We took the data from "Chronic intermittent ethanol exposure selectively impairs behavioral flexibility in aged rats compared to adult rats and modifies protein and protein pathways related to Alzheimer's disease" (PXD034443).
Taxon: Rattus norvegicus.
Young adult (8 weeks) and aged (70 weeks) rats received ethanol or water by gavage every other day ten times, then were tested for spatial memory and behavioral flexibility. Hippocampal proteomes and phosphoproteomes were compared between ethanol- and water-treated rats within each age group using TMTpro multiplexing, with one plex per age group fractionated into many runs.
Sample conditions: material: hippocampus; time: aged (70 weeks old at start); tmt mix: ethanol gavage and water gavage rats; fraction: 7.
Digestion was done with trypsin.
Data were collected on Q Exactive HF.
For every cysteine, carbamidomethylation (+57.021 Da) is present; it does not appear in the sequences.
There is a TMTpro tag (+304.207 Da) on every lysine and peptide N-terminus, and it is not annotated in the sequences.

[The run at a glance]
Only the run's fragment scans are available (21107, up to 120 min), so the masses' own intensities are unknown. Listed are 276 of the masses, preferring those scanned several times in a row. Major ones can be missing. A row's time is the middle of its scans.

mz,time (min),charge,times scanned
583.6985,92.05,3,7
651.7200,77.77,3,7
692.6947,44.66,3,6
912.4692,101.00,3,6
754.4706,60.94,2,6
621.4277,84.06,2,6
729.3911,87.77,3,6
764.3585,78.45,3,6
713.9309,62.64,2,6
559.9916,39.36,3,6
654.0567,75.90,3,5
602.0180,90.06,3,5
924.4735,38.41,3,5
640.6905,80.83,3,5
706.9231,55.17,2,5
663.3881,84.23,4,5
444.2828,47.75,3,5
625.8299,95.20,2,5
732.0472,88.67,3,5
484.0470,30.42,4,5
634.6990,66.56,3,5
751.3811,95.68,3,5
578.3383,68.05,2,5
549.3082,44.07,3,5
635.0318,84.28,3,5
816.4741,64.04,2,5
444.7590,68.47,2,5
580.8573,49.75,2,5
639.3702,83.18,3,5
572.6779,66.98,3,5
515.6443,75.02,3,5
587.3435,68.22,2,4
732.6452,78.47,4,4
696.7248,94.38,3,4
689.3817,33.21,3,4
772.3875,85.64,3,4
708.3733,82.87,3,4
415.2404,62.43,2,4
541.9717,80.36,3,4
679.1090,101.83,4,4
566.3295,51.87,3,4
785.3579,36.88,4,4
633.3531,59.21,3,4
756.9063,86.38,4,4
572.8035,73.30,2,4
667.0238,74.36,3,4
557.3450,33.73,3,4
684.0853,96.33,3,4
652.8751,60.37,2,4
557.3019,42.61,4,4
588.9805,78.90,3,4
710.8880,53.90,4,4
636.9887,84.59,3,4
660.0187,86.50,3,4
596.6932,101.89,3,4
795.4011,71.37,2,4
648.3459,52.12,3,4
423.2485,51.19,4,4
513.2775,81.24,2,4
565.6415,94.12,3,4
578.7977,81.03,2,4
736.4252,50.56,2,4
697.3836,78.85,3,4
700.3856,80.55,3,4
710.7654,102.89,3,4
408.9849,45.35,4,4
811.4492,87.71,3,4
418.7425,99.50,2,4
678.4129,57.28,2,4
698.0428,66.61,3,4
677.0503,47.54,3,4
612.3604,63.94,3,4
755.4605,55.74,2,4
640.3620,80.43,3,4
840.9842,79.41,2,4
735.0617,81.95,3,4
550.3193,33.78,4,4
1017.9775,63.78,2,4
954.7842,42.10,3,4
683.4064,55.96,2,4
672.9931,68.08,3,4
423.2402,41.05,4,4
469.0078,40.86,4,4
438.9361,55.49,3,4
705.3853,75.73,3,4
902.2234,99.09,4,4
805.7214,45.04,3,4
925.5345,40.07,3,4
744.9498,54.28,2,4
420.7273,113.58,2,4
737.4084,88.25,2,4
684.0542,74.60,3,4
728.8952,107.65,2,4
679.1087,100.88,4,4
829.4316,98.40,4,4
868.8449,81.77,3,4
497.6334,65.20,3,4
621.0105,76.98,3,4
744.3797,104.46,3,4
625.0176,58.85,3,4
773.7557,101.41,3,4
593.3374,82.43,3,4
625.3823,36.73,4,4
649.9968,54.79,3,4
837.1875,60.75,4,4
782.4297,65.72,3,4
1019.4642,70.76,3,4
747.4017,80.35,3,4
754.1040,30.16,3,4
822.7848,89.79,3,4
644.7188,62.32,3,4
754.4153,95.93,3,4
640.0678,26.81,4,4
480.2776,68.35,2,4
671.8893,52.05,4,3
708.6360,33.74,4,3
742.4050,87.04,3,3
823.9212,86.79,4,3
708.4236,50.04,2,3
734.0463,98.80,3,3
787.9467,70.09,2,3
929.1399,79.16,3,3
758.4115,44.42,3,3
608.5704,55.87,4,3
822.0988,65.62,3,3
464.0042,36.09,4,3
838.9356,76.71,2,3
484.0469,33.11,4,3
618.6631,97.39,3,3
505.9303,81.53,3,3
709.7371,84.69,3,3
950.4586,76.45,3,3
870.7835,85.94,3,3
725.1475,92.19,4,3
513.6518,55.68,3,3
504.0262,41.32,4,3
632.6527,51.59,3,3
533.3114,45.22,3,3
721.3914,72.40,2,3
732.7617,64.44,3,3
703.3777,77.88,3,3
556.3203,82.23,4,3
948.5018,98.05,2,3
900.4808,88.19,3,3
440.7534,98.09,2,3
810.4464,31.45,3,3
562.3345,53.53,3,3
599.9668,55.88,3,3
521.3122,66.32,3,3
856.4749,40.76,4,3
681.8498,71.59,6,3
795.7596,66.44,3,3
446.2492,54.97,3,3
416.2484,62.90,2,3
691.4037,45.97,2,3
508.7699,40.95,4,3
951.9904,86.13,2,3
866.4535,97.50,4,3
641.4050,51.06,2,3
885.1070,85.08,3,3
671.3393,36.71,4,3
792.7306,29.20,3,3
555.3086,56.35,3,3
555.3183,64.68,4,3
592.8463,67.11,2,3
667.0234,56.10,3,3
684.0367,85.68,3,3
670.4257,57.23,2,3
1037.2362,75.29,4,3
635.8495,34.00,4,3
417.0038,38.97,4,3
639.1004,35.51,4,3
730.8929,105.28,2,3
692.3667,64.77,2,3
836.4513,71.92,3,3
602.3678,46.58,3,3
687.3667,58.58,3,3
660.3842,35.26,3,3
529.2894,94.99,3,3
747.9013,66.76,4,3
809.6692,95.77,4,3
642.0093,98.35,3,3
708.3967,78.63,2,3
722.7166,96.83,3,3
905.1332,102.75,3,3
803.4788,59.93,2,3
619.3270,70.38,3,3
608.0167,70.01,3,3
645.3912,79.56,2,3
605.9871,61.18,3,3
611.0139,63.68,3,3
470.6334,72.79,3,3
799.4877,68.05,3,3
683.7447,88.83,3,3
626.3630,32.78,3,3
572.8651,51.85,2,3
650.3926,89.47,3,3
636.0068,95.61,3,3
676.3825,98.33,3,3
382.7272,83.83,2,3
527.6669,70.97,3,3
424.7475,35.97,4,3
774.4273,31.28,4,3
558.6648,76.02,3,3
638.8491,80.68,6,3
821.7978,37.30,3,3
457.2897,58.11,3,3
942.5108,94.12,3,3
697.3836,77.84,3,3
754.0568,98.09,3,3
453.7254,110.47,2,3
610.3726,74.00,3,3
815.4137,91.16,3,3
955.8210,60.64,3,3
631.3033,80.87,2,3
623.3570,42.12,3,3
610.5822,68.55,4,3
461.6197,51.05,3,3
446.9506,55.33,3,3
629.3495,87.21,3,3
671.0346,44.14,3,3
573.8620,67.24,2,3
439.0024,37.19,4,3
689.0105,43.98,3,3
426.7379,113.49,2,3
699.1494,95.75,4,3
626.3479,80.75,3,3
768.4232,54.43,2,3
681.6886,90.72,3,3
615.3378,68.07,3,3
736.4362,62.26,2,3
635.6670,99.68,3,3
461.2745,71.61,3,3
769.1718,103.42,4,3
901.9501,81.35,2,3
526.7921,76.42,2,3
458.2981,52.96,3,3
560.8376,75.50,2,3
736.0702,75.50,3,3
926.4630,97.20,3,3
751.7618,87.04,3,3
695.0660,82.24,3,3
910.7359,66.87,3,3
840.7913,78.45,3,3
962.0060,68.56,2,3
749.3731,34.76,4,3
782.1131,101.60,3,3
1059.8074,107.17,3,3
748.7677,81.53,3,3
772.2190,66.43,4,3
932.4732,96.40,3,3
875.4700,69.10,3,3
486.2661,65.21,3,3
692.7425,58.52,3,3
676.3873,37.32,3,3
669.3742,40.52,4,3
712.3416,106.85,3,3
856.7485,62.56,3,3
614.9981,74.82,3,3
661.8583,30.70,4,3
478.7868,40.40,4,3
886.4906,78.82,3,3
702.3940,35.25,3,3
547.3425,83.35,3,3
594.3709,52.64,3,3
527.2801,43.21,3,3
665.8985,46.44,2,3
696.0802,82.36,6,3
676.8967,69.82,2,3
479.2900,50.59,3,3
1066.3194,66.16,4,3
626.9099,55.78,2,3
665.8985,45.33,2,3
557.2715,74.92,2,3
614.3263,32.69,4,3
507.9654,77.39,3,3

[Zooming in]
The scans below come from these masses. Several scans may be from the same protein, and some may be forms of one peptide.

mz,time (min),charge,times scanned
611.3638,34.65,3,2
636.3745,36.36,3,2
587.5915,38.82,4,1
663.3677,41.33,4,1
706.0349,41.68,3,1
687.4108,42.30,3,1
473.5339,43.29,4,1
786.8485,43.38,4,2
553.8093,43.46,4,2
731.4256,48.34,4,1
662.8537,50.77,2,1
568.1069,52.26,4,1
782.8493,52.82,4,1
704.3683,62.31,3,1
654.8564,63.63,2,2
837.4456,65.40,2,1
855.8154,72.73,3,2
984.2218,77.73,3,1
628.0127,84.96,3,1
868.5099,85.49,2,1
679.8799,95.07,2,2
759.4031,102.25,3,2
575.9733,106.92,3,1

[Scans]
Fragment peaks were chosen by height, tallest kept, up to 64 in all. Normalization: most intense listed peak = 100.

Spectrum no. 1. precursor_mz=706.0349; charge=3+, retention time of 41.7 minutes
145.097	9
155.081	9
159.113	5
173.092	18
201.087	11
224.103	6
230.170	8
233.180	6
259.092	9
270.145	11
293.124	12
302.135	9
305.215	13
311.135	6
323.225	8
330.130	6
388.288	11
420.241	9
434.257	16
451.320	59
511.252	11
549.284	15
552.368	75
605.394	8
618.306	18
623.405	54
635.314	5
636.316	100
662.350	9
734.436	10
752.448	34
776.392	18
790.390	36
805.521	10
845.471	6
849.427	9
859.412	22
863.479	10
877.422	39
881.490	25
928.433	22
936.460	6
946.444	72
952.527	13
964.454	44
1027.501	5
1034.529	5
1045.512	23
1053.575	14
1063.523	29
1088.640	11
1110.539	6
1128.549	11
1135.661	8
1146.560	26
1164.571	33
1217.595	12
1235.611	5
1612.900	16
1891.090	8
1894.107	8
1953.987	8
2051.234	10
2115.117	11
Candidate: DESPGSSVTAEEATK
Posterior probability: 0.99
Peaks accounted for:
145.097	9	TA-CO internal
155.081	9	PG internal
159.113	5	?
173.092	18	TA internal
201.087	11	AE internal
224.103	6	?
230.170	8	?
233.180	6	?
259.092	9	EE internal
270.145	11	?
293.124	12	?
302.135	9	TAE internal
305.215	13	intact tag
311.135	6	?
323.225	8	?
330.130	6	AEE internal
388.288	11	?
420.241	9	b1
434.257	16	?
451.320	59	y1
511.252	11	?
549.284	15	b2
552.368	75	y2
605.394	8	y3-H2O
618.306	18	b3-H2O
623.405	54	y3
635.314	5	?
636.316	100	b3
662.350	9	?
734.436	10	y4-H2O
752.448	34	y4
776.392	18	?
790.390	36	b5
805.521	10	?
845.471	6	?
849.427	9	a6
859.412	22	b6-H2O
863.479	10	y5-H2O
877.422	39	b6
881.490	25	y5
928.433	22	?
936.460	6	a7
946.444	72	b7-H2O
952.527	13	y6
964.454	44	b7
1027.501	5	?
1034.529	5	?
1045.512	23	b8-H2O
1053.575	14	y7
1063.523	29	b8
1088.640	11	?
1110.539	6	?
1128.549	11	?
1135.661	8	?
1146.560	26	b9-H2O
1164.571	33	b9
1217.595	12	b10-H2O
1235.611	5	b10
1612.900	16	?
1891.090	8	?
1894.107	8	?
1953.987	8	?
2051.234	10	?
2115.117	11	?

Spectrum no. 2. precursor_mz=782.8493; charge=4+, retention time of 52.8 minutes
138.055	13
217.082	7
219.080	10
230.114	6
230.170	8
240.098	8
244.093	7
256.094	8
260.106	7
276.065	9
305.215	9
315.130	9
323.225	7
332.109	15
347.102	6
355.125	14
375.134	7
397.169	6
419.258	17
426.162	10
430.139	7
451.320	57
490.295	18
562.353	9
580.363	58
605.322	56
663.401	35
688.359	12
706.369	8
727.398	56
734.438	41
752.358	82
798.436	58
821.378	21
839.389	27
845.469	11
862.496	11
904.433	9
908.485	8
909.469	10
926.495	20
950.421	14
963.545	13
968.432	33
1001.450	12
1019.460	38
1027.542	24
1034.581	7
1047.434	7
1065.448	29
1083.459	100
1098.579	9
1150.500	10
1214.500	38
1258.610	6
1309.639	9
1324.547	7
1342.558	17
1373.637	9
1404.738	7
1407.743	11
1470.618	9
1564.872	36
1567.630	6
Candidate: NADM(+15.99)SEDMQQDAVDCATQAM(+15.99)EK
Posterior probability: 0.99
Peaks accounted for:
138.055	13	?
217.082	7	SE internal
219.080	10	AM(+15.99) internal
230.114	6	TQ internal
230.170	8	?
240.098	8	?
244.093	7	QD internal
256.094	8	?
260.106	7	MQ internal
276.065	9	DC internal
305.215	9	intact tag
315.130	9	QDA internal
323.225	7	?
332.109	15	SED internal
347.102	6	DCA internal
355.125	14	?
375.134	7	DMQ internal
397.169	6	?
419.258	17	b1
426.162	10	?
430.139	7	?
451.320	57	y1
490.295	18	b2
562.353	9	y2-H2O
580.363	58	y2
605.322	56	b3
663.401	35	y3-CH4SO
688.359	12	b4-CH4SO
706.369	8	?
727.398	56	y3
734.438	41	y4-CH4SO
752.358	82	b4
798.436	58	y4
821.378	21	b5-H2O
839.389	27	b5
845.469	11	?
862.496	11	y5-CH4SO
904.433	9	b6-CH4SO
908.485	8	y5-H2O
909.469	10	y5-NH3
926.495	20	y5
950.421	14	b6-H2O
963.545	13	y6-CH4SO
968.432	33	b6
1001.450	12	?
1019.460	38	b7-CH4SO
1027.542	24	y6
1034.581	7	y7-CH4SO
1047.434	7	?
1065.448	29	b7-H2O
1083.459	100	b7
1098.579	9	y7
1150.500	10	b8-CH4SO
1214.500	38	b8
1258.610	6	y8
1309.639	9	y9-CH4SO
1324.547	7	b9-H2O
1342.558	17	b9
1373.637	9	y9
1404.738	7	?
1407.743	11	?
1470.618	9	b10
1564.872	36	?
1567.630	6	b11-H2O

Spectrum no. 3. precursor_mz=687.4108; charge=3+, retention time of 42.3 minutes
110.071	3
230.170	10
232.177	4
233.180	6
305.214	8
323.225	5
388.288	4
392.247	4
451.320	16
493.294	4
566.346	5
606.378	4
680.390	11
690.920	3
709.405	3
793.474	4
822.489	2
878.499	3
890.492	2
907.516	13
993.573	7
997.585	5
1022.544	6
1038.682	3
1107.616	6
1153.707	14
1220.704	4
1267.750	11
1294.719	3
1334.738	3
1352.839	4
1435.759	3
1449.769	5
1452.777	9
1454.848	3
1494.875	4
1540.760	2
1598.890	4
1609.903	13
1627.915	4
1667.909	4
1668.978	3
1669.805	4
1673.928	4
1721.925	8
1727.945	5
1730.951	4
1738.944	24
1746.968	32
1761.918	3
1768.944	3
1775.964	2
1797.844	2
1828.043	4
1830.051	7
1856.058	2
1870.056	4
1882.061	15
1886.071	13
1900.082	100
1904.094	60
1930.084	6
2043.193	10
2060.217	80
Candidate: STIKDNINDK
Posterior probability: 0.99
Peaks accounted for:
110.071	3	?
230.170	10	?
232.177	4	?
233.180	6	?
305.214	8	intact tag
323.225	5	?
388.288	4	?
392.247	4	b1
451.320	16	y1
493.294	4	b2
566.346	5	y2
606.378	4	b3
680.390	11	y3
690.920	3	b7^2+
709.405	3	?
793.474	4	y4
822.489	2	?
878.499	3	?
890.492	2	y5-NH3
907.516	13	y5
993.573	7	?
997.585	5	?
1022.544	6	y6
1038.682	3	b4
1107.616	6	?
1153.707	14	b5
1220.704	4	?
1267.750	11	b6
1294.719	3	?
1334.738	3	?
1352.839	4	?
1435.759	3	?
1449.769	5	?
1452.777	9	?
1454.848	3	y7
1494.875	4	b8
1540.760	2	?
1598.890	4	?
1609.903	13	b9
1627.915	4	?
1667.909	4	?
1668.978	3	y9
1669.805	4	?
1673.928	4	?
1721.925	8	?
1727.945	5	?
1730.951	4	?
1738.944	24	?
1746.968	32	?
1761.918	3	?
1768.944	3	?
1775.964	2	?
1797.844	2	?
1828.043	4	?
1830.051	7	?
1856.058	2	?
1870.056	4	?
1882.061	15	?
1886.071	13	?
1900.082	100	?
1904.094	60	?
1930.084	6	?
2043.193	10	?
2060.217	80	prec

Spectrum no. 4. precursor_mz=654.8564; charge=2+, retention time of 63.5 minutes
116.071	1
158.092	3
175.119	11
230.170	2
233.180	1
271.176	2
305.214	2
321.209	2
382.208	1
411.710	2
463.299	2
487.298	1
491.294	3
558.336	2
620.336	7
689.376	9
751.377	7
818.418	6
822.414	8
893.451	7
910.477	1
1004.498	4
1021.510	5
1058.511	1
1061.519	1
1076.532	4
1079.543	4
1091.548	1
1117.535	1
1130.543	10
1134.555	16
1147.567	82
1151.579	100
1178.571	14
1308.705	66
Candidate: WEMAAQLR
Posterior probability: 0.99
Peaks accounted for:
116.071	1	?
158.092	3	y1-NH3
175.119	11	y1
230.170	2	?
233.180	1	?
271.176	2	y2-NH3
305.214	2	intact tag
321.209	2	?
382.208	1	?
411.710	2	?
463.299	2	a1
487.298	1	y4
491.294	3	b1
558.336	2	y5
620.336	7	b2
689.376	9	y6
751.377	7	b3
818.418	6	y7
822.414	8	b4
893.451	7	b5
910.477	1	?
1004.498	4	?
1021.510	5	b6
1058.511	1	?
1061.519	1	?
1076.532	4	?
1079.543	4	?
1091.548	1	?
1117.535	1	?
1130.543	10	?
1134.555	16	?
1147.567	82	?
1151.579	100	?
1178.571	14	?
1308.705	66	prec

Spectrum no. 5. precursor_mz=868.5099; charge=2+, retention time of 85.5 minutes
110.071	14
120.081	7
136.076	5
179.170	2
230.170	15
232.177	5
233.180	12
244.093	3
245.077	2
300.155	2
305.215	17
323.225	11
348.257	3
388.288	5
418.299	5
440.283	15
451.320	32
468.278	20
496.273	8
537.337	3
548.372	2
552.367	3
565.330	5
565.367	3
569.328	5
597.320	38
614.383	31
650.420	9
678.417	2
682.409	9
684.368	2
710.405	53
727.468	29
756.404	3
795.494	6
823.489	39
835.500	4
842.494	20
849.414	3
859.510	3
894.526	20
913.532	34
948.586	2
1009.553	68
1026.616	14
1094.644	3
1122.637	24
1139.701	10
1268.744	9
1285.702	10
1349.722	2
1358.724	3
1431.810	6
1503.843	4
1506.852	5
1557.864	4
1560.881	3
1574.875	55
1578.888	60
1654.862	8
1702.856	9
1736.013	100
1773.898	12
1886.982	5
Candidate: YELIADIYK
Posterior probability: 0.99
Peaks accounted for:
110.071	14	?
120.081	7	?
136.076	5	immonium Y
179.170	2	?
230.170	15	?
232.177	5	?
233.180	12	?
244.093	3	?
245.077	2	?
300.155	2	IAD internal
305.215	17	intact tag
323.225	11	?
348.257	3	?
388.288	5	?
418.299	5	?
440.283	15	a1
451.320	32	y1
468.278	20	b1
496.273	8	?
537.337	3	?
548.372	2	?
552.367	3	?
565.330	5	?
565.367	3	?
569.328	5	a2
597.320	38	b2
614.383	31	y2
650.420	9	?
678.417	2	?
682.409	9	a3
684.368	2	?
710.405	53	b3
727.468	29	y3
756.404	3	?
795.494	6	a4
823.489	39	b4
835.500	4	?
842.494	20	y4
849.414	3	?
859.510	3	prec-H2O^2+
894.526	20	b5
913.532	34	y5
948.586	2	?
1009.553	68	b6
1026.616	14	y6
1094.644	3	a7
1122.637	24	b7
1139.701	10	y7
1268.744	9	y8
1285.702	10	b8
1349.722	2	?
1358.724	3	?
1431.810	6	?
1503.843	4	?
1506.852	5	?
1557.864	4	?
1560.881	3	?
1574.875	55	?
1578.888	60	?
1654.862	8	?
1702.856	9	?
1736.013	100	prec
1773.898	12	?
1886.982	5	?

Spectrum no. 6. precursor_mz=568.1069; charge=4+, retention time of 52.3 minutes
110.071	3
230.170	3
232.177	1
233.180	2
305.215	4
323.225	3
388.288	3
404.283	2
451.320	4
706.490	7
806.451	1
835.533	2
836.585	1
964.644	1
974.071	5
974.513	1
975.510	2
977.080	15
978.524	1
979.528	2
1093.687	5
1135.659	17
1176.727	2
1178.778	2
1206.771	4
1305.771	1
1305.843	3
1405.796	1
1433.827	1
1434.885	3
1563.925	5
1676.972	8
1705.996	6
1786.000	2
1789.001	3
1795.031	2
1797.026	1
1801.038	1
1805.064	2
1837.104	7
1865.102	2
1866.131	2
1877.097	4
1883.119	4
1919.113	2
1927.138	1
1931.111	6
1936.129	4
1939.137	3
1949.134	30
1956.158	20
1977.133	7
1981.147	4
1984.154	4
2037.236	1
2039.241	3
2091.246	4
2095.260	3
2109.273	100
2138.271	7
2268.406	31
Candidate: VKQELVEEVRK
Posterior probability: 0.90
Peaks accounted for:
110.071	3	?
230.170	3	?
232.177	1	?
233.180	2	?
305.215	4	intact tag
323.225	3	?
388.288	3	?
404.283	2	b1
451.320	4	y1
706.490	7	y3
806.451	1	?
835.533	2	y4
836.585	1	b2
964.644	1	b3
974.071	5	?
974.513	1	?
975.510	2	?
977.080	15	?
978.524	1	?
979.528	2	?
1093.687	5	b4
1135.659	17	?
1176.727	2	y7
1178.778	2	a5
1206.771	4	b5
1305.771	1	y8
1305.843	3	b6
1405.796	1	?
1433.827	1	y9
1434.885	3	b7
1563.925	5	b8
1676.972	8	?
1705.996	6	?
1786.000	2	?
1789.001	3	?
1795.031	2	?
1797.026	1	?
1801.038	1	?
1805.064	2	?
1837.104	7	?
1865.102	2	?
1866.131	2	y10
1877.097	4	?
1883.119	4	?
1919.113	2	?
1927.138	1	?
1931.111	6	?
1936.129	4	?
1939.137	3	?
1949.134	30	?
1956.158	20	?
1977.133	7	?
1981.147	4	?
1984.154	4	?
2037.236	1	?
2039.241	3	?
2091.246	4	?
2095.260	3	?
2109.273	100	?
2138.271	7	?
2268.406	31	?

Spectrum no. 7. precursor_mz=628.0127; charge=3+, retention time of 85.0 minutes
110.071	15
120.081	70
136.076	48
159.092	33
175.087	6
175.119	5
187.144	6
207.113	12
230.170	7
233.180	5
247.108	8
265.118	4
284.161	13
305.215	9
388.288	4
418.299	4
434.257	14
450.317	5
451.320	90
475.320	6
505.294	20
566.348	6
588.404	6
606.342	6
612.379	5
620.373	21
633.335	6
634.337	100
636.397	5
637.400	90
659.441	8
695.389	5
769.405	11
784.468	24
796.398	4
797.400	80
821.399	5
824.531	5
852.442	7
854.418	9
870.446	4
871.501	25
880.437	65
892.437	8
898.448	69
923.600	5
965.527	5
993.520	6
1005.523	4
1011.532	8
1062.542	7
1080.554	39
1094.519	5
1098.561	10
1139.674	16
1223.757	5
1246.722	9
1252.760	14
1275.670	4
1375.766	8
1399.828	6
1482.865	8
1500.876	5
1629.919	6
Candidate: EAEYTLSFWK
Posterior probability: 0.99
Peaks accounted for:
110.071	15	?
120.081	70	immonium F
136.076	48	immonium Y
159.092	33	immonium W
175.087	6	?
175.119	5	?
187.144	6	?
207.113	12	?
230.170	7	?
233.180	5	?
247.108	8	YT-H2O internal
265.118	4	YT internal
284.161	13	?
305.215	9	intact tag
388.288	4	?
418.299	4	?
434.257	14	b1
450.317	5	?
451.320	90	y1
475.320	6	?
505.294	20	b2
566.348	6	?
588.404	6	?
606.342	6	a3
612.379	5	?
620.373	21	y2-NH3
633.335	6	?
634.337	100	b3
636.397	5	?
637.400	90	y2
659.441	8	?
695.389	5	?
769.405	11	a4
784.468	24	y3
796.398	4	?
797.400	80	b4
821.399	5	?
824.531	5	?
852.442	7	?
854.418	9	?
870.446	4	?
871.501	25	y4
880.437	65	b5-H2O
892.437	8	?
898.448	69	b5
923.600	5	?
965.527	5	?
993.520	6	b6-H2O
1005.523	4	?
1011.532	8	b6
1062.542	7	?
1080.554	39	b7-H2O
1094.519	5	?
1098.561	10	b7
1139.674	16	?
1223.757	5	?
1246.722	9	?
1252.760	14	?
1275.670	4	?
1375.766	8	?
1399.828	6	?
1482.865	8	?
1500.876	5	?
1629.919	6	?

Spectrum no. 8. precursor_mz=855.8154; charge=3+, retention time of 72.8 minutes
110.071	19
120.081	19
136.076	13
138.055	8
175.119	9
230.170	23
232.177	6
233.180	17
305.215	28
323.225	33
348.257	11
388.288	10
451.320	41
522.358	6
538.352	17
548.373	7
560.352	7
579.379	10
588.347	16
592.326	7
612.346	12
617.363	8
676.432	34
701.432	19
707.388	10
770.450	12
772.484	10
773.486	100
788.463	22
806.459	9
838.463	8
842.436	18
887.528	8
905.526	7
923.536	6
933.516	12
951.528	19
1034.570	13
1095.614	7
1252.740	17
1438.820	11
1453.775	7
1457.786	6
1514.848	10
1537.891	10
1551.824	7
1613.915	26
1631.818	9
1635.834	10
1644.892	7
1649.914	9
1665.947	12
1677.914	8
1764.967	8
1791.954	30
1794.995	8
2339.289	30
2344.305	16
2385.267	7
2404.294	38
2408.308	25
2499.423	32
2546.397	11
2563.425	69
Candidate: ATDLKDWVQETM(+15.99)AK picked at isotope +1
Posterior probability: 0.85
Peaks accounted for:
110.071	19	?
120.081	19	?
136.076	13	?
138.055	8	?
175.119	9	?
230.170	23	?
232.177	6	?
233.180	17	?
305.215	28	intact tag
323.225	33	?
348.257	11	a1
388.288	10	?
451.320	41	y1
522.358	6	y2
538.352	17	?
548.373	7	?
560.352	7	b5-H2O^2+
579.379	10	?
588.347	16	?
592.326	7	b3
612.346	12	?
617.363	8	?
676.432	34	?
701.432	19	?
707.388	10	?
770.450	12	?
772.484	10	?
773.486	100	?
788.463	22	?
806.459	9	?
838.463	8	?
842.436	18	?
887.528	8	?
905.526	7	?
923.536	6	?
933.516	12	?
951.528	19	?
1034.570	13	?
1095.614	7	?
1252.740	17	b6
1438.820	11	b7
1453.775	7	?
1457.786	6	?
1514.848	10	?
1537.891	10	b8
1551.824	7	?
1613.915	26	?
1631.818	9	?
1635.834	10	?
1644.892	7	?
1649.914	9	?
1665.947	12	b9
1677.914	8	?
1764.967	8	?
1791.954	30	?
1794.995	8	b10
2339.289	30	?
2344.305	16	?
2385.267	7	?
2404.294	38	?
2408.308	25	?
2499.423	32	?
2546.397	11	?
2563.425	69	?

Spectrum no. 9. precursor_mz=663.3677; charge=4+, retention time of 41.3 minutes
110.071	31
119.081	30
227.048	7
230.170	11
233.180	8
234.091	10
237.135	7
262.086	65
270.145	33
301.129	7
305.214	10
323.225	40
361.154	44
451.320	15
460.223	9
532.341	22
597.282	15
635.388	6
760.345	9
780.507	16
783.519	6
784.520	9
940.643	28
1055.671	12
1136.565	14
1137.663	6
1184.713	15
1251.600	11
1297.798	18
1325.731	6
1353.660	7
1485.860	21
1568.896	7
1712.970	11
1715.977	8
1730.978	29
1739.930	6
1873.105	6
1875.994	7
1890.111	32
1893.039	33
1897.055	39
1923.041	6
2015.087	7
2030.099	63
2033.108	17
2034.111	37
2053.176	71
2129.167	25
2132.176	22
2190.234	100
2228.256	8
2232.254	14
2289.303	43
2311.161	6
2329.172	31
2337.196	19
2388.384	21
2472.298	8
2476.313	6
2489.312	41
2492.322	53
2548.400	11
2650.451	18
Candidate: TCVVHYTGMLEDGKK
Posterior probability: 0.85
Peaks accounted for:
110.071	31	immonium H
119.081	30	?
227.048	7	?
230.170	11	?
233.180	8	?
234.091	10	?
237.135	7	?
262.086	65	?
270.145	33	?
301.129	7	?
305.214	10	intact tag
323.225	40	?
361.154	44	?
451.320	15	y1
460.223	9	?
532.341	22	?
597.282	15	?
635.388	6	?
760.345	9	?
780.507	16	?
783.519	6	?
784.520	9	?
940.643	28	y3
1055.671	12	y4
1136.565	14	?
1137.663	6	?
1184.713	15	y5
1251.600	11	?
1297.798	18	y6
1325.731	6	prec^2+
1353.660	7	b9
1485.860	21	y8
1568.896	7	y9-H2O
1712.970	11	?
1715.977	8	?
1730.978	29	?
1739.930	6	?
1873.105	6	?
1875.994	7	?
1890.111	32	?
1893.039	33	?
1897.055	39	?
1923.041	6	?
2015.087	7	?
2030.099	63	?
2033.108	17	?
2034.111	37	?
2053.176	71	?
2129.167	25	?
2132.176	22	?
2190.234	100	?
2228.256	8	?
2232.254	14	?
2289.303	43	?
2311.161	6	?
2329.172	31	?
2337.196	19	?
2388.384	21	?
2472.298	8	?
2476.313	6	?
2489.312	41	?
2492.322	53	?
2548.400	11	?
2650.451	18	prec

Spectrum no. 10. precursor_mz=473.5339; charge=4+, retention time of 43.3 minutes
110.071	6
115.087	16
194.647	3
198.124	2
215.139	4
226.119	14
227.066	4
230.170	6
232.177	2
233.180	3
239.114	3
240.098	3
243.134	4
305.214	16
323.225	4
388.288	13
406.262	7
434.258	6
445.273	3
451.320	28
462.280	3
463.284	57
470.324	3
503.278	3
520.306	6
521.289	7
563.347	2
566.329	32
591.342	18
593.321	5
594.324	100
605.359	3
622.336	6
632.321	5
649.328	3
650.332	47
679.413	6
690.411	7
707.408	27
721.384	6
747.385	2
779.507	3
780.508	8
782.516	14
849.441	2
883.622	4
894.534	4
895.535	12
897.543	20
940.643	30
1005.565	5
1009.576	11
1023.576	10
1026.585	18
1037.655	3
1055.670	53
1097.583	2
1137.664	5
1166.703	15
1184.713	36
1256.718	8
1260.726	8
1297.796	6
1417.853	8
Against scan 9, the neutral mass is about 759.34 Da lighter. The peaks in common include scan 9's y1, y3, y4, y5 and y6. Shifted by that mass: that scan's b9 to 594.32 (b3 here).
Candidate: TGMLEDGKK
Posterior probability: 0.99
Peaks accounted for:
110.071	6	?
115.087	16	?
194.647	3	?
198.124	2	?
215.139	4	LE-CO internal
226.119	14	?
227.066	4	?
230.170	6	?
232.177	2	?
233.180	3	?
239.114	3	?
240.098	3	?
243.134	4	LE internal
305.214	16	intact tag
323.225	4	?
388.288	13	?
406.262	7	b1
434.258	6	?
445.273	3	b2-H2O
451.320	28	y1
462.280	3	?
463.284	57	b2
470.324	3	?
503.278	3	?
520.306	6	?
521.289	7	?
563.347	2	?
566.329	32	a3
591.342	18	?
593.321	5	?
594.324	100	b3
605.359	3	DGK internal
622.336	6	?
632.321	5	?
649.328	3	?
650.332	47	?
679.413	6	a4
690.411	7	?
707.408	27	b4
721.384	6	?
747.385	2	?
779.507	3	?
780.508	8	?
782.516	14	?
849.441	2	?
883.622	4	y2
894.534	4	?
895.535	12	?
897.543	20	?
940.643	30	y3
1005.565	5	?
1009.576	11	?
1023.576	10	?
1026.585	18	?
1037.655	3	y4-H2O
1055.670	53	y4
1097.583	2	?
1137.664	5	?
1166.703	15	y5-H2O
1184.713	36	y5
1256.718	8	?
1260.726	8	?
1297.796	6	y6
1417.853	8	?

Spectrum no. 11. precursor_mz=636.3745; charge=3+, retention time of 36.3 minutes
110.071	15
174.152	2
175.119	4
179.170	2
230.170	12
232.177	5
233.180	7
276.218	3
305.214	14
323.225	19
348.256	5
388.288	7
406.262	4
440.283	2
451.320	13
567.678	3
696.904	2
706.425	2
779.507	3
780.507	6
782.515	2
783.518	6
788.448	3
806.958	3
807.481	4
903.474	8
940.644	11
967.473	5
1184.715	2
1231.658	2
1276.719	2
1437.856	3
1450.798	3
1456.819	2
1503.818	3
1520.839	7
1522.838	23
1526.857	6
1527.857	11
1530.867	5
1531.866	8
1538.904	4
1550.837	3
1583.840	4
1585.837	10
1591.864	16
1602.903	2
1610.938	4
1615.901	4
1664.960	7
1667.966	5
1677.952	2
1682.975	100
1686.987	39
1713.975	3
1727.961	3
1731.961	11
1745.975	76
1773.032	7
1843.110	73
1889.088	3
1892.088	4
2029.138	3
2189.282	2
Candidate: TGM(+15.99)LEDGKK
Posterior probability: 0.50
Peaks accounted for:
110.071	15	?
174.152	2	?
175.119	4	?
179.170	2	?
230.170	12	?
232.177	5	?
233.180	7	?
276.218	3	?
305.214	14	intact tag
323.225	19	?
348.256	5	?
388.288	7	?
406.262	4	b1
440.283	2	?
451.320	13	y1
567.678	3	?
696.904	2	?
706.425	2	?
779.507	3	?
780.507	6	?
782.515	2	?
783.518	6	?
788.448	3	b5-CH4SO
806.958	3	?
807.481	4	?
903.474	8	b6-CH4SO
940.644	11	y3
967.473	5	b6
1184.715	2	y5
1231.658	2	?
1276.719	2	?
1437.856	3	y8-CH4SO
1450.798	3	?
1456.819	2	?
1503.818	3	?
1520.839	7	?
1522.838	23	?
1526.857	6	?
1527.857	11	?
1530.867	5	?
1531.866	8	?
1538.904	4	?
1550.837	3	?
1583.840	4	?
1585.837	10	?
1591.864	16	?
1602.903	2	?
1610.938	4	?
1615.901	4	?
1664.960	7	?
1667.966	5	?
1677.952	2	?
1682.975	100	?
1686.987	39	?
1713.975	3	?
1727.961	3	?
1731.961	11	?
1745.975	76	?
1773.032	7	?
1843.110	73	?
1889.088	3	?
1892.088	4	?
2029.138	3	?
2189.282	2	?

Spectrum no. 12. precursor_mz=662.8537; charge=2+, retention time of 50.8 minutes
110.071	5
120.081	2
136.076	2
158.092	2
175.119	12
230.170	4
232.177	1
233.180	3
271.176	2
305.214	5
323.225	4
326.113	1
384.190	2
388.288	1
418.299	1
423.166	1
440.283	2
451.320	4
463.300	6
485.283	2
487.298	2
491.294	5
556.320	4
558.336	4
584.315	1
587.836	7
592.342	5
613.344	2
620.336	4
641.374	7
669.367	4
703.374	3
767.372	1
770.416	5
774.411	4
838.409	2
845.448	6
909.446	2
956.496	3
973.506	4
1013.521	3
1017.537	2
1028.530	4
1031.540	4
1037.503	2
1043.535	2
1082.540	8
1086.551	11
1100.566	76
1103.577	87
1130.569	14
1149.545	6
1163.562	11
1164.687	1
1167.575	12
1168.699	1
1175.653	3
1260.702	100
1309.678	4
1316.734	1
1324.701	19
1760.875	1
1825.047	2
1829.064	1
Compared with scan 4, this peptide measures about 15.99 Da heavier. Recurring here: that scan's b1, b2, y1, y4 and y5. Shifted by that mass: that scan's b3 to 767.37, b4 to 838.41, b5 to 909.45, b6 to 1037.50.
Candidate: WEM(+15.99)AAQLR
Posterior probability: 0.90
Peaks accounted for:
110.071	5	?
120.081	2	?
136.076	2	?
158.092	2	y1-NH3
175.119	12	y1
230.170	4	?
232.177	1	?
233.180	3	?
271.176	2	y2-NH3
305.214	5	intact tag
323.225	4	?
326.113	1	?
384.190	2	?
388.288	1	?
418.299	1	?
423.166	1	?
440.283	2	?
451.320	4	?
463.300	6	a1
485.283	2	?
487.298	2	y4
491.294	5	b1
556.320	4	?
558.336	4	y5
584.315	1	?
587.836	7	?
592.342	5	a2
613.344	2	?
620.336	4	b2
641.374	7	y6-CH4SO
669.367	4	?
703.374	3	b3-CH4SO
767.372	1	b3
770.416	5	y7-CH4SO
774.411	4	b4-CH4SO
838.409	2	b4
845.448	6	b5-CH4SO
909.446	2	b5
956.496	3	?
973.506	4	b6-CH4SO
1013.521	3	?
1017.537	2	?
1028.530	4	?
1031.540	4	?
1037.503	2	b6
1043.535	2	?
1082.540	8	?
1086.551	11	?
1100.566	76	?
1103.577	87	?
1130.569	14	?
1149.545	6	?
1163.562	11	?
1164.687	1	?
1167.575	12	?
1168.699	1	?
1175.653	3	?
1260.702	100	?
1309.678	4	?
1316.734	1	?
1324.701	19	prec
1760.875	1	?
1825.047	2	?
1829.064	1	?

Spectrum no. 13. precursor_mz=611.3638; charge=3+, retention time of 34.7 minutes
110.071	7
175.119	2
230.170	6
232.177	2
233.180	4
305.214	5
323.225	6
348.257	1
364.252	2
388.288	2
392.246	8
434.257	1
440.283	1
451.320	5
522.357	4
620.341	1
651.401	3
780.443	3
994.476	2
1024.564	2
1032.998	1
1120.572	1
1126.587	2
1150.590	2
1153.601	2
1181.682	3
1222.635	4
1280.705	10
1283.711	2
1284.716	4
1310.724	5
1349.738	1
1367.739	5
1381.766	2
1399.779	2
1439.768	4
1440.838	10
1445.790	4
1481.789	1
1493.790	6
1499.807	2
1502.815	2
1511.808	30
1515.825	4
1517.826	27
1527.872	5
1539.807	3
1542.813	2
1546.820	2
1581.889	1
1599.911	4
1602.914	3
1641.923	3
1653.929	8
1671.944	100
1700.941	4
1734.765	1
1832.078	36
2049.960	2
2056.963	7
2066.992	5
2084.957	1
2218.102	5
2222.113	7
Candidate: SPMKEEAK
Posterior probability: 0.90
Peaks accounted for:
110.071	7	?
175.119	2	?
230.170	6	?
232.177	2	?
233.180	4	?
305.214	5	intact tag
323.225	6	?
348.257	1	?
364.252	2	a1
388.288	2	?
392.246	8	b1
434.257	1	?
440.283	1	?
451.320	5	y1
522.357	4	y2
620.341	1	b3
651.401	3	y3
780.443	3	y4
994.476	2	?
1024.564	2	?
1032.998	1	?
1120.572	1	?
1126.587	2	?
1150.590	2	?
1153.601	2	?
1181.682	3	b5
1222.635	4	?
1280.705	10	?
1283.711	2	?
1284.716	4	?
1310.724	5	b6
1349.738	1	?
1367.739	5	?
1381.766	2	b7
1399.779	2	?
1439.768	4	?
1440.838	10	y7
1445.790	4	?
1481.789	1	?
1493.790	6	?
1499.807	2	?
1502.815	2	?
1511.808	30	?
1515.825	4	?
1517.826	27	?
1527.872	5	?
1539.807	3	?
1542.813	2	?
1546.820	2	?
1581.889	1	?
1599.911	4	?
1602.914	3	?
1641.923	3	?
1653.929	8	?
1671.944	100	?
1700.941	4	?
1734.765	1	?
1832.078	36	prec
2049.960	2	?
2056.963	7	?
2066.992	5	?
2084.957	1	?
2218.102	5	?
2222.113	7	?

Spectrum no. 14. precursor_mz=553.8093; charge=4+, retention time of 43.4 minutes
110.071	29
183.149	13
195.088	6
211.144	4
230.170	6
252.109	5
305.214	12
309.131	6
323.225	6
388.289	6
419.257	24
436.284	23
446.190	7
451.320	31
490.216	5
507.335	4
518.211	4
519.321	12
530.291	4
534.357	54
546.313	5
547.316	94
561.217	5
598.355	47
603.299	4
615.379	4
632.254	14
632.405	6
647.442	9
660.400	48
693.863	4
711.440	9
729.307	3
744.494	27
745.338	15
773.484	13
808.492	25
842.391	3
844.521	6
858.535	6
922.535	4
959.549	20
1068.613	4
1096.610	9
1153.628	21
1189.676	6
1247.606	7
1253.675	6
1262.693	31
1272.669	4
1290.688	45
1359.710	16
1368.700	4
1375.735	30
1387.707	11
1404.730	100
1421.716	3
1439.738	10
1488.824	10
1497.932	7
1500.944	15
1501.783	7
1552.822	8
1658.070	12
Candidate: NQLLADHGHNPLM(+15.99)K
Posterior probability: 0.99
Peaks accounted for:
110.071	29	immonium H
183.149	13	PL-CO internal
195.088	6	HG internal
211.144	4	PL internal
230.170	6	?
252.109	5	HN internal
305.214	12	intact tag
309.131	6	GHN internal
323.225	6	?
388.289	6	?
419.257	24	b1
436.284	23	?
446.190	7	HGHN internal
451.320	31	y1
490.216	5	?
507.335	4	?
518.211	4	?
519.321	12	a2
530.291	4	?
534.357	54	y2-CH4SO
546.313	5	?
547.316	94	b2
561.217	5	?
598.355	47	y2
603.299	4	?
615.379	4	?
632.254	14	?
632.405	6	a3
647.442	9	y3-CH4SO
660.400	48	b3
693.863	4	b10-H2O^2+
711.440	9	y3
729.307	3	?
744.494	27	y4-CH4SO
745.338	15	?
773.484	13	b4
808.492	25	y4
842.391	3	?
844.521	6	b5
858.535	6	y5-CH4SO
922.535	4	y5
959.549	20	b6
1068.613	4	a7
1096.610	9	b7
1153.628	21	b8
1189.676	6	y8-CH4SO
1247.606	7	?
1253.675	6	y8
1262.693	31	a9
1272.669	4	b9-H2O
1290.688	45	b9
1359.710	16	?
1368.700	4	y9
1375.735	30	y10-CH4SO
1387.707	11	b10-NH3
1404.730	100	b10
1421.716	3	y10-H2O
1439.738	10	y10
1488.824	10	y11-CH4SO
1497.932	7	?
1500.944	15	?
1501.783	7	b11
1552.822	8	y11
1658.070	12	?

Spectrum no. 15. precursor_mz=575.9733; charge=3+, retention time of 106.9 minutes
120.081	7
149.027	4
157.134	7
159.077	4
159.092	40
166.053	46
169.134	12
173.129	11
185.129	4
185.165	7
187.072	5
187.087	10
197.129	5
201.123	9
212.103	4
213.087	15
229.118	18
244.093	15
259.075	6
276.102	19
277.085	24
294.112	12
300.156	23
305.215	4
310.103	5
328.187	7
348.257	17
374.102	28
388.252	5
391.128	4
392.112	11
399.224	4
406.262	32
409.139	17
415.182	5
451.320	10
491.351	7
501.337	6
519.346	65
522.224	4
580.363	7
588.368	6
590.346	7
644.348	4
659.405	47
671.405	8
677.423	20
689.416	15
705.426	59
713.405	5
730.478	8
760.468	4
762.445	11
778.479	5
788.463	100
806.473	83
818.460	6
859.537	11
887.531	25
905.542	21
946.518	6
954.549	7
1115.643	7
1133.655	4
Candidate: TLWTVLDAIDQM(+15.99)
Posterior probability: 0.99
Peaks accounted for:
120.081	7	?
149.027	4	?
157.134	7	AI-CO internal
159.077	4	DA-CO internal
159.092	40	immonium W
166.053	46	y1
169.134	12	?
173.129	11	TV-CO internal
185.129	4	AI internal
185.165	7	?
187.072	5	DA internal
187.087	10	?
197.129	5	?
201.123	9	TV internal
212.103	4	?
213.087	15	?
229.118	18	LD internal
244.093	15	DQ internal
259.075	6	?
276.102	19	y2-H2O
277.085	24	y2-NH3
294.112	12	y2
300.156	23	LDA internal
305.215	4	intact tag
310.103	5	?
328.187	7	VLD internal
348.257	17	?
374.102	28	?
388.252	5	?
391.128	4	y3-H2O
392.112	11	y3-NH3
399.224	4	VLDA internal
406.262	32	b1
409.139	17	y3
415.182	5	DAID internal
451.320	10	?
491.351	7	a2
501.337	6	b2-H2O
519.346	65	b2
522.224	4	y4
580.363	7	?
588.368	6	?
590.346	7	?
644.348	4	?
659.405	47	?
671.405	8	?
677.423	20	?
689.416	15	?
705.426	59	b3
713.405	5	?
730.478	8	?
760.468	4	?
762.445	11	?
778.479	5	a4
788.463	100	b4-H2O
806.473	83	b4
818.460	6	?
859.537	11	?
887.531	25	b5-H2O
905.542	21	b5
946.518	6	?
954.549	7	?
1115.643	7	b7-H2O
1133.655	4	b7

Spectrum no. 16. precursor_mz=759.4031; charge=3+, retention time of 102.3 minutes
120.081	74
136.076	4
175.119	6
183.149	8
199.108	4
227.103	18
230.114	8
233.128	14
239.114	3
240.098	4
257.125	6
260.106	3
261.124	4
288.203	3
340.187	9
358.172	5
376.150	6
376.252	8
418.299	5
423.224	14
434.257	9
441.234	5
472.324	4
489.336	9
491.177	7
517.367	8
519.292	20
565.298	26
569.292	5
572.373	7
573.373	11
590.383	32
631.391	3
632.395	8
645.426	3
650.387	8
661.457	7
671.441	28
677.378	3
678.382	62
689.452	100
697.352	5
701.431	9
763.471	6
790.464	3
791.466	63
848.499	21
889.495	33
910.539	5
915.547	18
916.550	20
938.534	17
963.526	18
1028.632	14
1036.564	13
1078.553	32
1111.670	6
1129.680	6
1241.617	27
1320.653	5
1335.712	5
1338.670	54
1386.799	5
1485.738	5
Candidate: EMLLFPYDDFQTAILR
Posterior probability: 0.99
Peaks accounted for:
120.081	74	immonium F
136.076	4	immonium Y
175.119	6	y1
183.149	8	?
199.108	4	?
227.103	18	?
230.114	8	QT internal
233.128	14	PY-CO internal
239.114	3	?
240.098	4	?
257.125	6	?
260.106	3	?
261.124	4	PY internal
288.203	3	y2
340.187	9	?
358.172	5	?
376.150	6	PYD internal
376.252	8	?
418.299	5	?
423.224	14	?
434.257	9	b1
441.234	5	?
472.324	4	y4
489.336	9	?
491.177	7	PYDD internal
517.367	8	?
519.292	20	?
565.298	26	b2
569.292	5	?
572.373	7	?
573.373	11	y5
590.383	32	?
631.391	3	?
632.395	8	?
645.426	3	?
650.387	8	a3
661.457	7	?
671.441	28	?
677.378	3	?
678.382	62	b3
689.452	100	?
697.352	5	?
701.431	9	y6
763.471	6	a4
790.464	3	?
791.466	63	b4
848.499	21	y7
889.495	33	?
910.539	5	a5
915.547	18	?
916.550	20	?
938.534	17	b5
963.526	18	y8
1028.632	14	?
1036.564	13	?
1078.553	32	y9
1111.670	6	?
1129.680	6	?
1241.617	27	y10
1320.653	5	y11-H2O
1335.712	5	?
1338.670	54	y11
1386.799	5	?
1485.738	5	y12

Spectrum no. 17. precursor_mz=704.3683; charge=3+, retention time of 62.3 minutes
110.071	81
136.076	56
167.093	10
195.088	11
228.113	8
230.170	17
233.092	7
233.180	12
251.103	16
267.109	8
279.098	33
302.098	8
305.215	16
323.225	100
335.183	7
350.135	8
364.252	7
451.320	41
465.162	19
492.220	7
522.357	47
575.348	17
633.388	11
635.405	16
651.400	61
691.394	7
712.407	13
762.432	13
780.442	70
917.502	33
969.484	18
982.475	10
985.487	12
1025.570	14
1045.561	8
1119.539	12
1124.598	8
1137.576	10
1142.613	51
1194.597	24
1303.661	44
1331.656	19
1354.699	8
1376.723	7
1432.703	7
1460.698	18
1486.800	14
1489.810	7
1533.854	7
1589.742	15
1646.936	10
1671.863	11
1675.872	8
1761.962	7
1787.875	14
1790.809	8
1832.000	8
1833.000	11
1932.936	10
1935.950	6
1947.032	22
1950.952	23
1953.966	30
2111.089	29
Candidate: YDADLSPAGHEEAK
Posterior probability: 0.99
Peaks accounted for:
110.071	81	immonium H
136.076	56	immonium Y
167.093	10	GH-CO internal
195.088	11	GH internal
228.113	8	?
230.170	17	?
233.092	7	?
233.180	12	?
251.103	16	?
267.109	8	HE internal
279.098	33	?
302.098	8	DAD internal
305.215	16	intact tag
323.225	100	?
335.183	7	?
350.135	8	?
364.252	7	?
451.320	41	y1
465.162	19	?
492.220	7	PAGHE internal
522.357	47	y2
575.348	17	?
633.388	11	y3-H2O
635.405	16	?
651.400	61	y3
691.394	7	?
712.407	13	?
762.432	13	y4-H2O
780.442	70	y4
917.502	33	y5
969.484	18	b6
982.475	10	?
985.487	12	?
1025.570	14	?
1045.561	8	y7
1119.539	12	?
1124.598	8	y8-H2O
1137.576	10	b8
1142.613	51	y8
1194.597	24	b9
1303.661	44	a10
1331.656	19	b10
1354.699	8	?
1376.723	7	?
1432.703	7	a11
1460.698	18	b11
1486.800	14	?
1489.810	7	?
1533.854	7	?
1589.742	15	b12
1646.936	10	?
1671.863	11	?
1675.872	8	?
1761.962	7	?
1787.875	14	?
1790.809	8	?
1832.000	8	?
1833.000	11	?
1932.936	10	?
1935.950	6	?
1947.032	22	?
1950.952	23	?
1953.966	30	?
2111.089	29	prec

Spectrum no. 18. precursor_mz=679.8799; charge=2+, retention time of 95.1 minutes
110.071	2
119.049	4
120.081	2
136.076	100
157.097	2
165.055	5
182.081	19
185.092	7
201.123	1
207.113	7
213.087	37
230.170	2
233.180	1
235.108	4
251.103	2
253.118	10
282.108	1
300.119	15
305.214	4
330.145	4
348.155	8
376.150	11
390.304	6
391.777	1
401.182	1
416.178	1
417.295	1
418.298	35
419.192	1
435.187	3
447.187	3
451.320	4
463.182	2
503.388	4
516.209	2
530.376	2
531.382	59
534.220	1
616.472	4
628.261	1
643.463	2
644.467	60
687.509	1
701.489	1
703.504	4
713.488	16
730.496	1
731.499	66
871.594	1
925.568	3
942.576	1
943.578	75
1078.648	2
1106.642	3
Candidate: LIISPDYAY
Posterior probability: 0.99
Peaks accounted for:
110.071	2	?
119.049	4	?
120.081	2	?
136.076	100	immonium Y
157.097	2	SP-CO internal
165.055	5	?
182.081	19	y1
185.092	7	SP internal
201.123	1	IS internal
207.113	7	?
213.087	37	PD internal
230.170	2	?
233.180	1	?
235.108	4	y2-H2O
251.103	2	?
253.118	10	y2
282.108	1	SPD-H2O internal
300.119	15	SPD internal
305.214	4	intact tag
330.145	4	?
348.155	8	?
376.150	11	PDY internal
390.304	6	a1
391.777	1	?
401.182	1	?
416.178	1	y3
417.295	1	?
418.298	35	b1
419.192	1	?
435.187	3	?
447.187	3	PDYA internal
451.320	4	?
463.182	2	SPDY internal
503.388	4	a2
516.209	2	?
530.376	2	?
531.382	59	b2
534.220	1	?
616.472	4	a3
628.261	1	y5
643.463	2	?
644.467	60	b3
687.509	1	?
701.489	1	?
703.504	4	a4
713.488	16	b4-H2O
730.496	1	?
731.499	66	b4
871.594	1	?
925.568	3	b6-H2O
942.576	1	?
943.578	75	b6
1078.648	2	a7
1106.642	3	b7

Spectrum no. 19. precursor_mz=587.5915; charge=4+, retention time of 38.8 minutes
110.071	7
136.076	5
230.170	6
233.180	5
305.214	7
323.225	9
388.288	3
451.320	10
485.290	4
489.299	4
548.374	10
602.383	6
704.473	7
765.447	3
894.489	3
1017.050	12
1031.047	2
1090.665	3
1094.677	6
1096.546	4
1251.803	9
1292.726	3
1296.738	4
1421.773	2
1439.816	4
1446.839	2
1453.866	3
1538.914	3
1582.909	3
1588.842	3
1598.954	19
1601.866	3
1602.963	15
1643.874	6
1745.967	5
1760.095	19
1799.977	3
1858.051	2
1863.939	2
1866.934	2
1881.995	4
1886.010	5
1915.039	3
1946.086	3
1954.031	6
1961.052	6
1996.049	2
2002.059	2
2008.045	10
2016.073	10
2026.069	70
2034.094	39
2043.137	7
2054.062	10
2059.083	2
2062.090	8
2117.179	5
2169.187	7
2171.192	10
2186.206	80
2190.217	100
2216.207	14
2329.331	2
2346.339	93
Candidate: PSLYESDKDRPK
Posterior probability: 0.90
Peaks accounted for:
110.071	7	?
136.076	5	immonium Y
230.170	6	?
233.180	5	?
305.214	7	intact tag
323.225	9	?
388.288	3	?
451.320	10	y1
485.290	4	y7^3+
489.299	4	b2
548.374	10	y2
602.383	6	b3
704.473	7	y3
765.447	3	b4
894.489	3	b5
1017.050	12	?
1031.047	2	?
1090.665	3	?
1094.677	6	?
1096.546	4	b7
1251.803	9	y5
1292.726	3	?
1296.738	4	?
1421.773	2	?
1439.816	4	?
1446.839	2	?
1453.866	3	y7
1538.914	3	?
1582.909	3	y8
1588.842	3	?
1598.954	19	?
1601.866	3	?
1602.963	15	?
1643.874	6	b9
1745.967	5	y9
1760.095	19	?
1799.977	3	b10
1858.051	2	?
1863.939	2	?
1866.934	2	?
1881.995	4	?
1886.010	5	?
1915.039	3	?
1946.086	3	y11
1954.031	6	?
1961.052	6	?
1996.049	2	?
2002.059	2	?
2008.045	10	?
2016.073	10	?
2026.069	70	?
2034.094	39	?
2043.137	7	?
2054.062	10	?
2059.083	2	?
2062.090	8	?
2117.179	5	?
2169.187	7	?
2171.192	10	?
2186.206	80	?
2190.217	100	?
2216.207	14	?
2329.331	2	?
2346.339	93	?

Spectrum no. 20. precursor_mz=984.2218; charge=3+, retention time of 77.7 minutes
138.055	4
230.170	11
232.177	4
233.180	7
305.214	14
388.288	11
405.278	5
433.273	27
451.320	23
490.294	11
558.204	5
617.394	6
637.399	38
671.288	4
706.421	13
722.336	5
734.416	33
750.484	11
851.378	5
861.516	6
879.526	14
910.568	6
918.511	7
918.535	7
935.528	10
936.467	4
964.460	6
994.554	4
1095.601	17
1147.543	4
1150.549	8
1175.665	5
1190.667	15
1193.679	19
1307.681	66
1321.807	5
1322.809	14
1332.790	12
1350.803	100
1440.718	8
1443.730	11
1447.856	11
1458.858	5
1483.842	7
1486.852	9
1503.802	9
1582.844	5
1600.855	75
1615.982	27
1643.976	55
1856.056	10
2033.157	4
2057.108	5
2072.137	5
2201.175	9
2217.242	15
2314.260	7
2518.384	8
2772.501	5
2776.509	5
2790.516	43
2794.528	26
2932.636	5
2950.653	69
Candidate: QGPFPSKPPVPDTDEIWK
Posterior probability: 0.99
Peaks accounted for:
138.055	4	?
230.170	11	?
232.177	4	?
233.180	7	?
305.214	14	intact tag
388.288	11	?
405.278	5	a1
433.273	27	b1
451.320	23	y1
490.294	11	b2
558.204	5	PDTDE internal
617.394	6	PSK internal
637.399	38	y2
671.288	4	PDTDEI internal
706.421	13	a4
722.336	5	?
734.416	33	b4
750.484	11	y3
851.378	5	?
861.516	6	y4-H2O
879.526	14	y4
910.568	6	PSKPPV internal
918.511	7	?
918.535	7	?
935.528	10	?
936.467	4	?
964.460	6	?
994.554	4	y5
1095.601	17	y6
1147.543	4	?
1150.549	8	?
1175.665	5	?
1190.667	15	?
1193.679	19	?
1307.681	66	y8
1321.807	5	?
1322.809	14	a7
1332.790	12	b7-H2O
1350.803	100	b7
1440.718	8	?
1443.730	11	?
1447.856	11	b8
1458.858	5	?
1483.842	7	?
1486.852	9	?
1503.802	9	y10
1582.844	5	y11-H2O
1600.855	75	y11
1615.982	27	a10
1643.976	55	b10
1856.056	10	b12
2033.157	4	y12
2057.108	5	?
2072.137	5	b14
2201.175	9	b15
2217.242	15	y14
2314.260	7	b16
2518.384	8	y17
2772.501	5	?
2776.509	5	?
2790.516	43	?
2794.528	26	?
2932.636	5	?
2950.653	69	prec

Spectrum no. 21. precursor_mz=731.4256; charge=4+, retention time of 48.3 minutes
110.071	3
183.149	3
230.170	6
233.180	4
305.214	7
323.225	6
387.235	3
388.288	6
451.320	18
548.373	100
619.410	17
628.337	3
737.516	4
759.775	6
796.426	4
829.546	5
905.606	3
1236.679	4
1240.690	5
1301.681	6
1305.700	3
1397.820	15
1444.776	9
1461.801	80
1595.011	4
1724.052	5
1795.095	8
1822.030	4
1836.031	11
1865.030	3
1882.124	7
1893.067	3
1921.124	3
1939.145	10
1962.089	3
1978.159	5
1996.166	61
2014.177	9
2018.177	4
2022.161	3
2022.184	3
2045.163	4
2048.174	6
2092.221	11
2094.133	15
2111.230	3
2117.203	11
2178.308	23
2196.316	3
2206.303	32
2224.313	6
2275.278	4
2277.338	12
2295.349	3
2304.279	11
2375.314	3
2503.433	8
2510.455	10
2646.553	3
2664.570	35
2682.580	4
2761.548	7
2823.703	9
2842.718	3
Candidate: KVS(+79.97)KQEEASGGPLAPK
Posterior probability: 0.95
Peaks accounted for:
110.071	3	?
183.149	3	?
230.170	6	?
233.180	4	?
305.214	7	intact tag
323.225	6	?
387.235	3	?
388.288	6	?
451.320	18	y1
548.373	100	y2
619.410	17	y3
628.337	3	?
737.516	4	b1
759.775	6	?
796.426	4	?
829.546	5	y5
905.606	3	b3-H3PO4
1236.679	4	b15^2+
1240.690	5	?
1301.681	6	?
1305.700	3	?
1397.820	15	?
1444.776	9	?
1461.801	80	?
1595.011	4	b6-H3PO4
1724.052	5	b7-H3PO4
1795.095	8	b8-H3PO4
1822.030	4	b7
1836.031	11	?
1865.030	3	?
1882.124	7	b9-H3PO4
1893.067	3	b8
1921.124	3	?
1939.145	10	b10-H3PO4
1962.089	3	b9-H2O
1978.159	5	?
1996.166	61	b11-H3PO4
2014.177	9	?
2018.177	4	?
2022.161	3	?
2022.184	3	?
2045.163	4	?
2048.174	6	?
2092.221	11	?
2094.133	15	b11
2111.230	3	?
2117.203	11	?
2178.308	23	?
2196.316	3	?
2206.303	32	b13-H3PO4
2224.313	6	?
2275.278	4	?
2277.338	12	b14-H3PO4
2295.349	3	?
2304.279	11	b13
2375.314	3	b14
2503.433	8	?
2510.455	10	?
2646.553	3	?
2664.570	35	?
2682.580	4	?
2761.548	7	?
2823.703	9	?
2842.718	3	?

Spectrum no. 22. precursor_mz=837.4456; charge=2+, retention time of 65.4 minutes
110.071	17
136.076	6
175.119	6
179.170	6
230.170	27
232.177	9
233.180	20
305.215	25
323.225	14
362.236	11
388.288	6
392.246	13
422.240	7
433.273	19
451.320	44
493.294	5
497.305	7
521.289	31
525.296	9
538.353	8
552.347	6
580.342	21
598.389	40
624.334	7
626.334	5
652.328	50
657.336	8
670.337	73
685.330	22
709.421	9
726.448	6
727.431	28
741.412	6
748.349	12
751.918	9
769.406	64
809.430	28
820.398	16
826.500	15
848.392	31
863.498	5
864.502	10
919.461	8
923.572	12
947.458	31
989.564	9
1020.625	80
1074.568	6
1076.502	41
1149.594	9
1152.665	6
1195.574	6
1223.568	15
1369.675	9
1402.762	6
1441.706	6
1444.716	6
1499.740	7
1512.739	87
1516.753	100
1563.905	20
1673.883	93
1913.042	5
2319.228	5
Candidate: GYCYVEFK
Posterior probability: 0.99
Peaks accounted for:
110.071	17	?
136.076	6	immonium Y
175.119	6	?
179.170	6	?
230.170	27	?
232.177	9	?
233.180	20	?
305.215	25	intact tag
323.225	14	?
362.236	11	b1
388.288	6	?
392.246	13	?
422.240	7	?
433.273	19	?
451.320	44	y1
493.294	5	?
497.305	7	a2
521.289	31	?
525.296	9	b2
538.353	8	?
552.347	6	?
580.342	21	?
598.389	40	y2
624.334	7	?
626.334	5	?
652.328	50	?
657.336	8	a3
670.337	73	?
685.330	22	b3
709.421	9	y3-H2O
726.448	6	?
727.431	28	y3
741.412	6	?
748.349	12	?
751.918	9	?
769.406	64	?
809.430	28	?
820.398	16	a4
826.500	15	y4
848.392	31	b4
863.498	5	?
864.502	10	?
919.461	8	a5
923.572	12	?
947.458	31	b5
989.564	9	y5
1020.625	80	?
1074.568	6	?
1076.502	41	b6
1149.594	9	y6
1152.665	6	?
1195.574	6	a7
1223.568	15	b7
1369.675	9	?
1402.762	6	?
1441.706	6	?
1444.716	6	?
1499.740	7	?
1512.739	87	?
1516.753	100	?
1563.905	20	?
1673.883	93	prec
1913.042	5	?
2319.228	5	?

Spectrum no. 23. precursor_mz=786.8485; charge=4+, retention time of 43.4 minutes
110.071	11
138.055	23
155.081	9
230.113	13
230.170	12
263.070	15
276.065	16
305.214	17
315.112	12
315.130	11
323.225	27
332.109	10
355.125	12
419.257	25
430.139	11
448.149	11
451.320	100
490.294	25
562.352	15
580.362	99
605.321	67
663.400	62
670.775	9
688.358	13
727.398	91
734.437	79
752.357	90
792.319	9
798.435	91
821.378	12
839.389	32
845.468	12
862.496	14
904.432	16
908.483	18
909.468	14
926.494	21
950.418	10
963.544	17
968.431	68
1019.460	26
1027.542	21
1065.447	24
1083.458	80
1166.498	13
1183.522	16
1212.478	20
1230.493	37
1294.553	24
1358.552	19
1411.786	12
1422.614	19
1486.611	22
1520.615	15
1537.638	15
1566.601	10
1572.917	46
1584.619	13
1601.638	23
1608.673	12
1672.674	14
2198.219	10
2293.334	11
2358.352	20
Compared with scan 2, the neutral mass is about 16.00 Da heavier. The peaks in common include that scan's b2, b3, y1, y2, y3, y4, y5 and y6. Shifted by that mass: scan 2's b8 to 1230.49, b9 to 1358.55, b10 to 1486.61.
Candidate: NADM(+31.99)SEDMQQDAVDCATQAM(+15.99)EK
Posterior probability: 0.70
Alternative assignments: NADMSEDM(+31.99)QQDAVDCATQAM(+15.99)EK [0.20]
Peaks accounted for (best match):
110.071	11	?
138.055	23	?
155.081	9	?
230.113	13	TQ internal
230.170	12	?
263.070	15	?
276.065	16	DC internal
305.214	17	intact tag
315.112	12	?
315.130	11	QDA internal
323.225	27	?
332.109	10	SED internal
355.125	12	?
419.257	25	b1
430.139	11	?
448.149	11	DCAT internal
451.320	100	y1
490.294	25	b2
562.352	15	y2-H2O
580.362	99	y2
605.321	67	b3
663.400	62	y3-CH4SO
670.775	9	?
688.358	13	?
727.398	91	y3
734.437	79	y4-CH4SO
752.357	90	?
792.319	9	?
798.435	91	y4
821.378	12	y12-NH3^2+
839.389	32	?
845.468	12	?
862.496	14	y5-CH4SO
904.432	16	?
908.483	18	y5-H2O
909.468	14	y5-NH3
926.494	21	y5
950.418	10	?
963.544	17	y6-CH4SO
968.431	68	?
1019.460	26	?
1027.542	21	y6
1065.447	24	?
1083.458	80	?
1166.498	13	?
1183.522	16	?
1212.478	20	b8-H2O
1230.493	37	b8
1294.553	24	?
1358.552	19	b9
1411.786	12	?
1422.614	19	?
1486.611	22	b10
1520.615	15	?
1537.638	15	?
1566.601	10	?
1572.917	46	?
1584.619	13	b11-NH3
1601.638	23	b11
1608.673	12	?
1672.674	14	b12
2198.219	10	?
2293.334	11	?
2358.352	20	?

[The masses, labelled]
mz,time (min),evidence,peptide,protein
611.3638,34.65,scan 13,SPMKEEAK,Nefh
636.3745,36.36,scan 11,TGM(+15.99)LEDGKK (only a guess),"Fkbp1a, if the peptide is right"
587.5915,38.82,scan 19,PSLYESDKDRPK,Als2
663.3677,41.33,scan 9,TCVVHYTGMLEDGKK,Fkbp1a
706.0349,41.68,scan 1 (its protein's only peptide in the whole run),DESPGSSVTAEEATK,Xrcc5 (rests on one peptide)
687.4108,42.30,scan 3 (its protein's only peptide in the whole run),STIKDNINDK,Uvrag (rests on one peptide)
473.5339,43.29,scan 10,TGMLEDGKK,Fkbp1a
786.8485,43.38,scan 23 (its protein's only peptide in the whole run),NADM(+31.99)SEDMQQDAVDCATQAM(+15.99)EK (site uncertain),Dynll2 (rests on one peptide)
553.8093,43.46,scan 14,NQLLADHGHNPLM(+15.99)K,Dock9
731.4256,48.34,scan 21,KVS(+79.97)KQEEASGGPLAPK,Vasp
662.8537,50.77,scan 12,WEM(+15.99)AAQLR,Nefh
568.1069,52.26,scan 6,VKQELVEEVRK,Vasp
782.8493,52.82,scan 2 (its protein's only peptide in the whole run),NADM(+15.99)SEDMQQDAVDCATQAM(+15.99)EK,Dynll2 (rests on one peptide)
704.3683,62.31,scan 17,YDADLSPAGHEEAK,Pgam1
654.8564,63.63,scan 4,WEMAAQLR,Nefh
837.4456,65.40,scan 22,GYCYVEFK,Sart3
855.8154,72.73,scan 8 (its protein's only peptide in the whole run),ATDLKDWVQETM(+15.99)AK picked at isotope +1,Hp (rests on one peptide)
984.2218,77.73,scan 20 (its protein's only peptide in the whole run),QGPFPSKPPVPDTDEIWK,Prrc2c (rests on one peptide)
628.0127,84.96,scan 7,EAEYTLSFWK,Als2
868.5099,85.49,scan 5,YELIADIYK,Dock9
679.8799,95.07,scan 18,LIISPDYAY,Fkbp1a
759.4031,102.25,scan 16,EMLLFPYDDFQTAILR,Dock9
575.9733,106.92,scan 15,TLWTVLDAIDQM(+15.99),Pgam1

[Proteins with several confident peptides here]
- Scans 4, 12 and 13: 2 peptides of Neurofilament heavy polypeptide (Nefh, P16884). These scans cover residues 372-379 and 808-815 of its 1072 residues.
- Scans 5, 14 and 16: 3 peptides of Dedicator of cytokinesis 9 (Dock9, F1LSM8). These scans cover residues 71-86, 1437-1450 and 1754-1762 of its 2116 residues.
- Scans 6 and 21: 2 peptides of Vasodilator-stimulated phosphoprotein (Vasp, F7EWC1). These scans cover residues 308-323 and 418-428 of its 451 residues.
- Scans 7 and 19: 2 peptides of Alsin (Als2, P0C5Y8). These scans cover residues 882-891 and 1260-1271 of its 1651 residues.
- Scans 9, 10 and 18: 3 peptides of Peptidyl-prolyl cis-trans isomerase FKBP1A (Fkbp1a, Q62658). These scans cover residues 22-36 and 75-83 of its 108 residues. Scan 11 may belong here too.
- Scans 15 and 17: 2 peptides of Phosphoglycerate mutase 1 (Pgam1, P25113). These scans cover residues 26-39 and 66-77 of its 254 residues.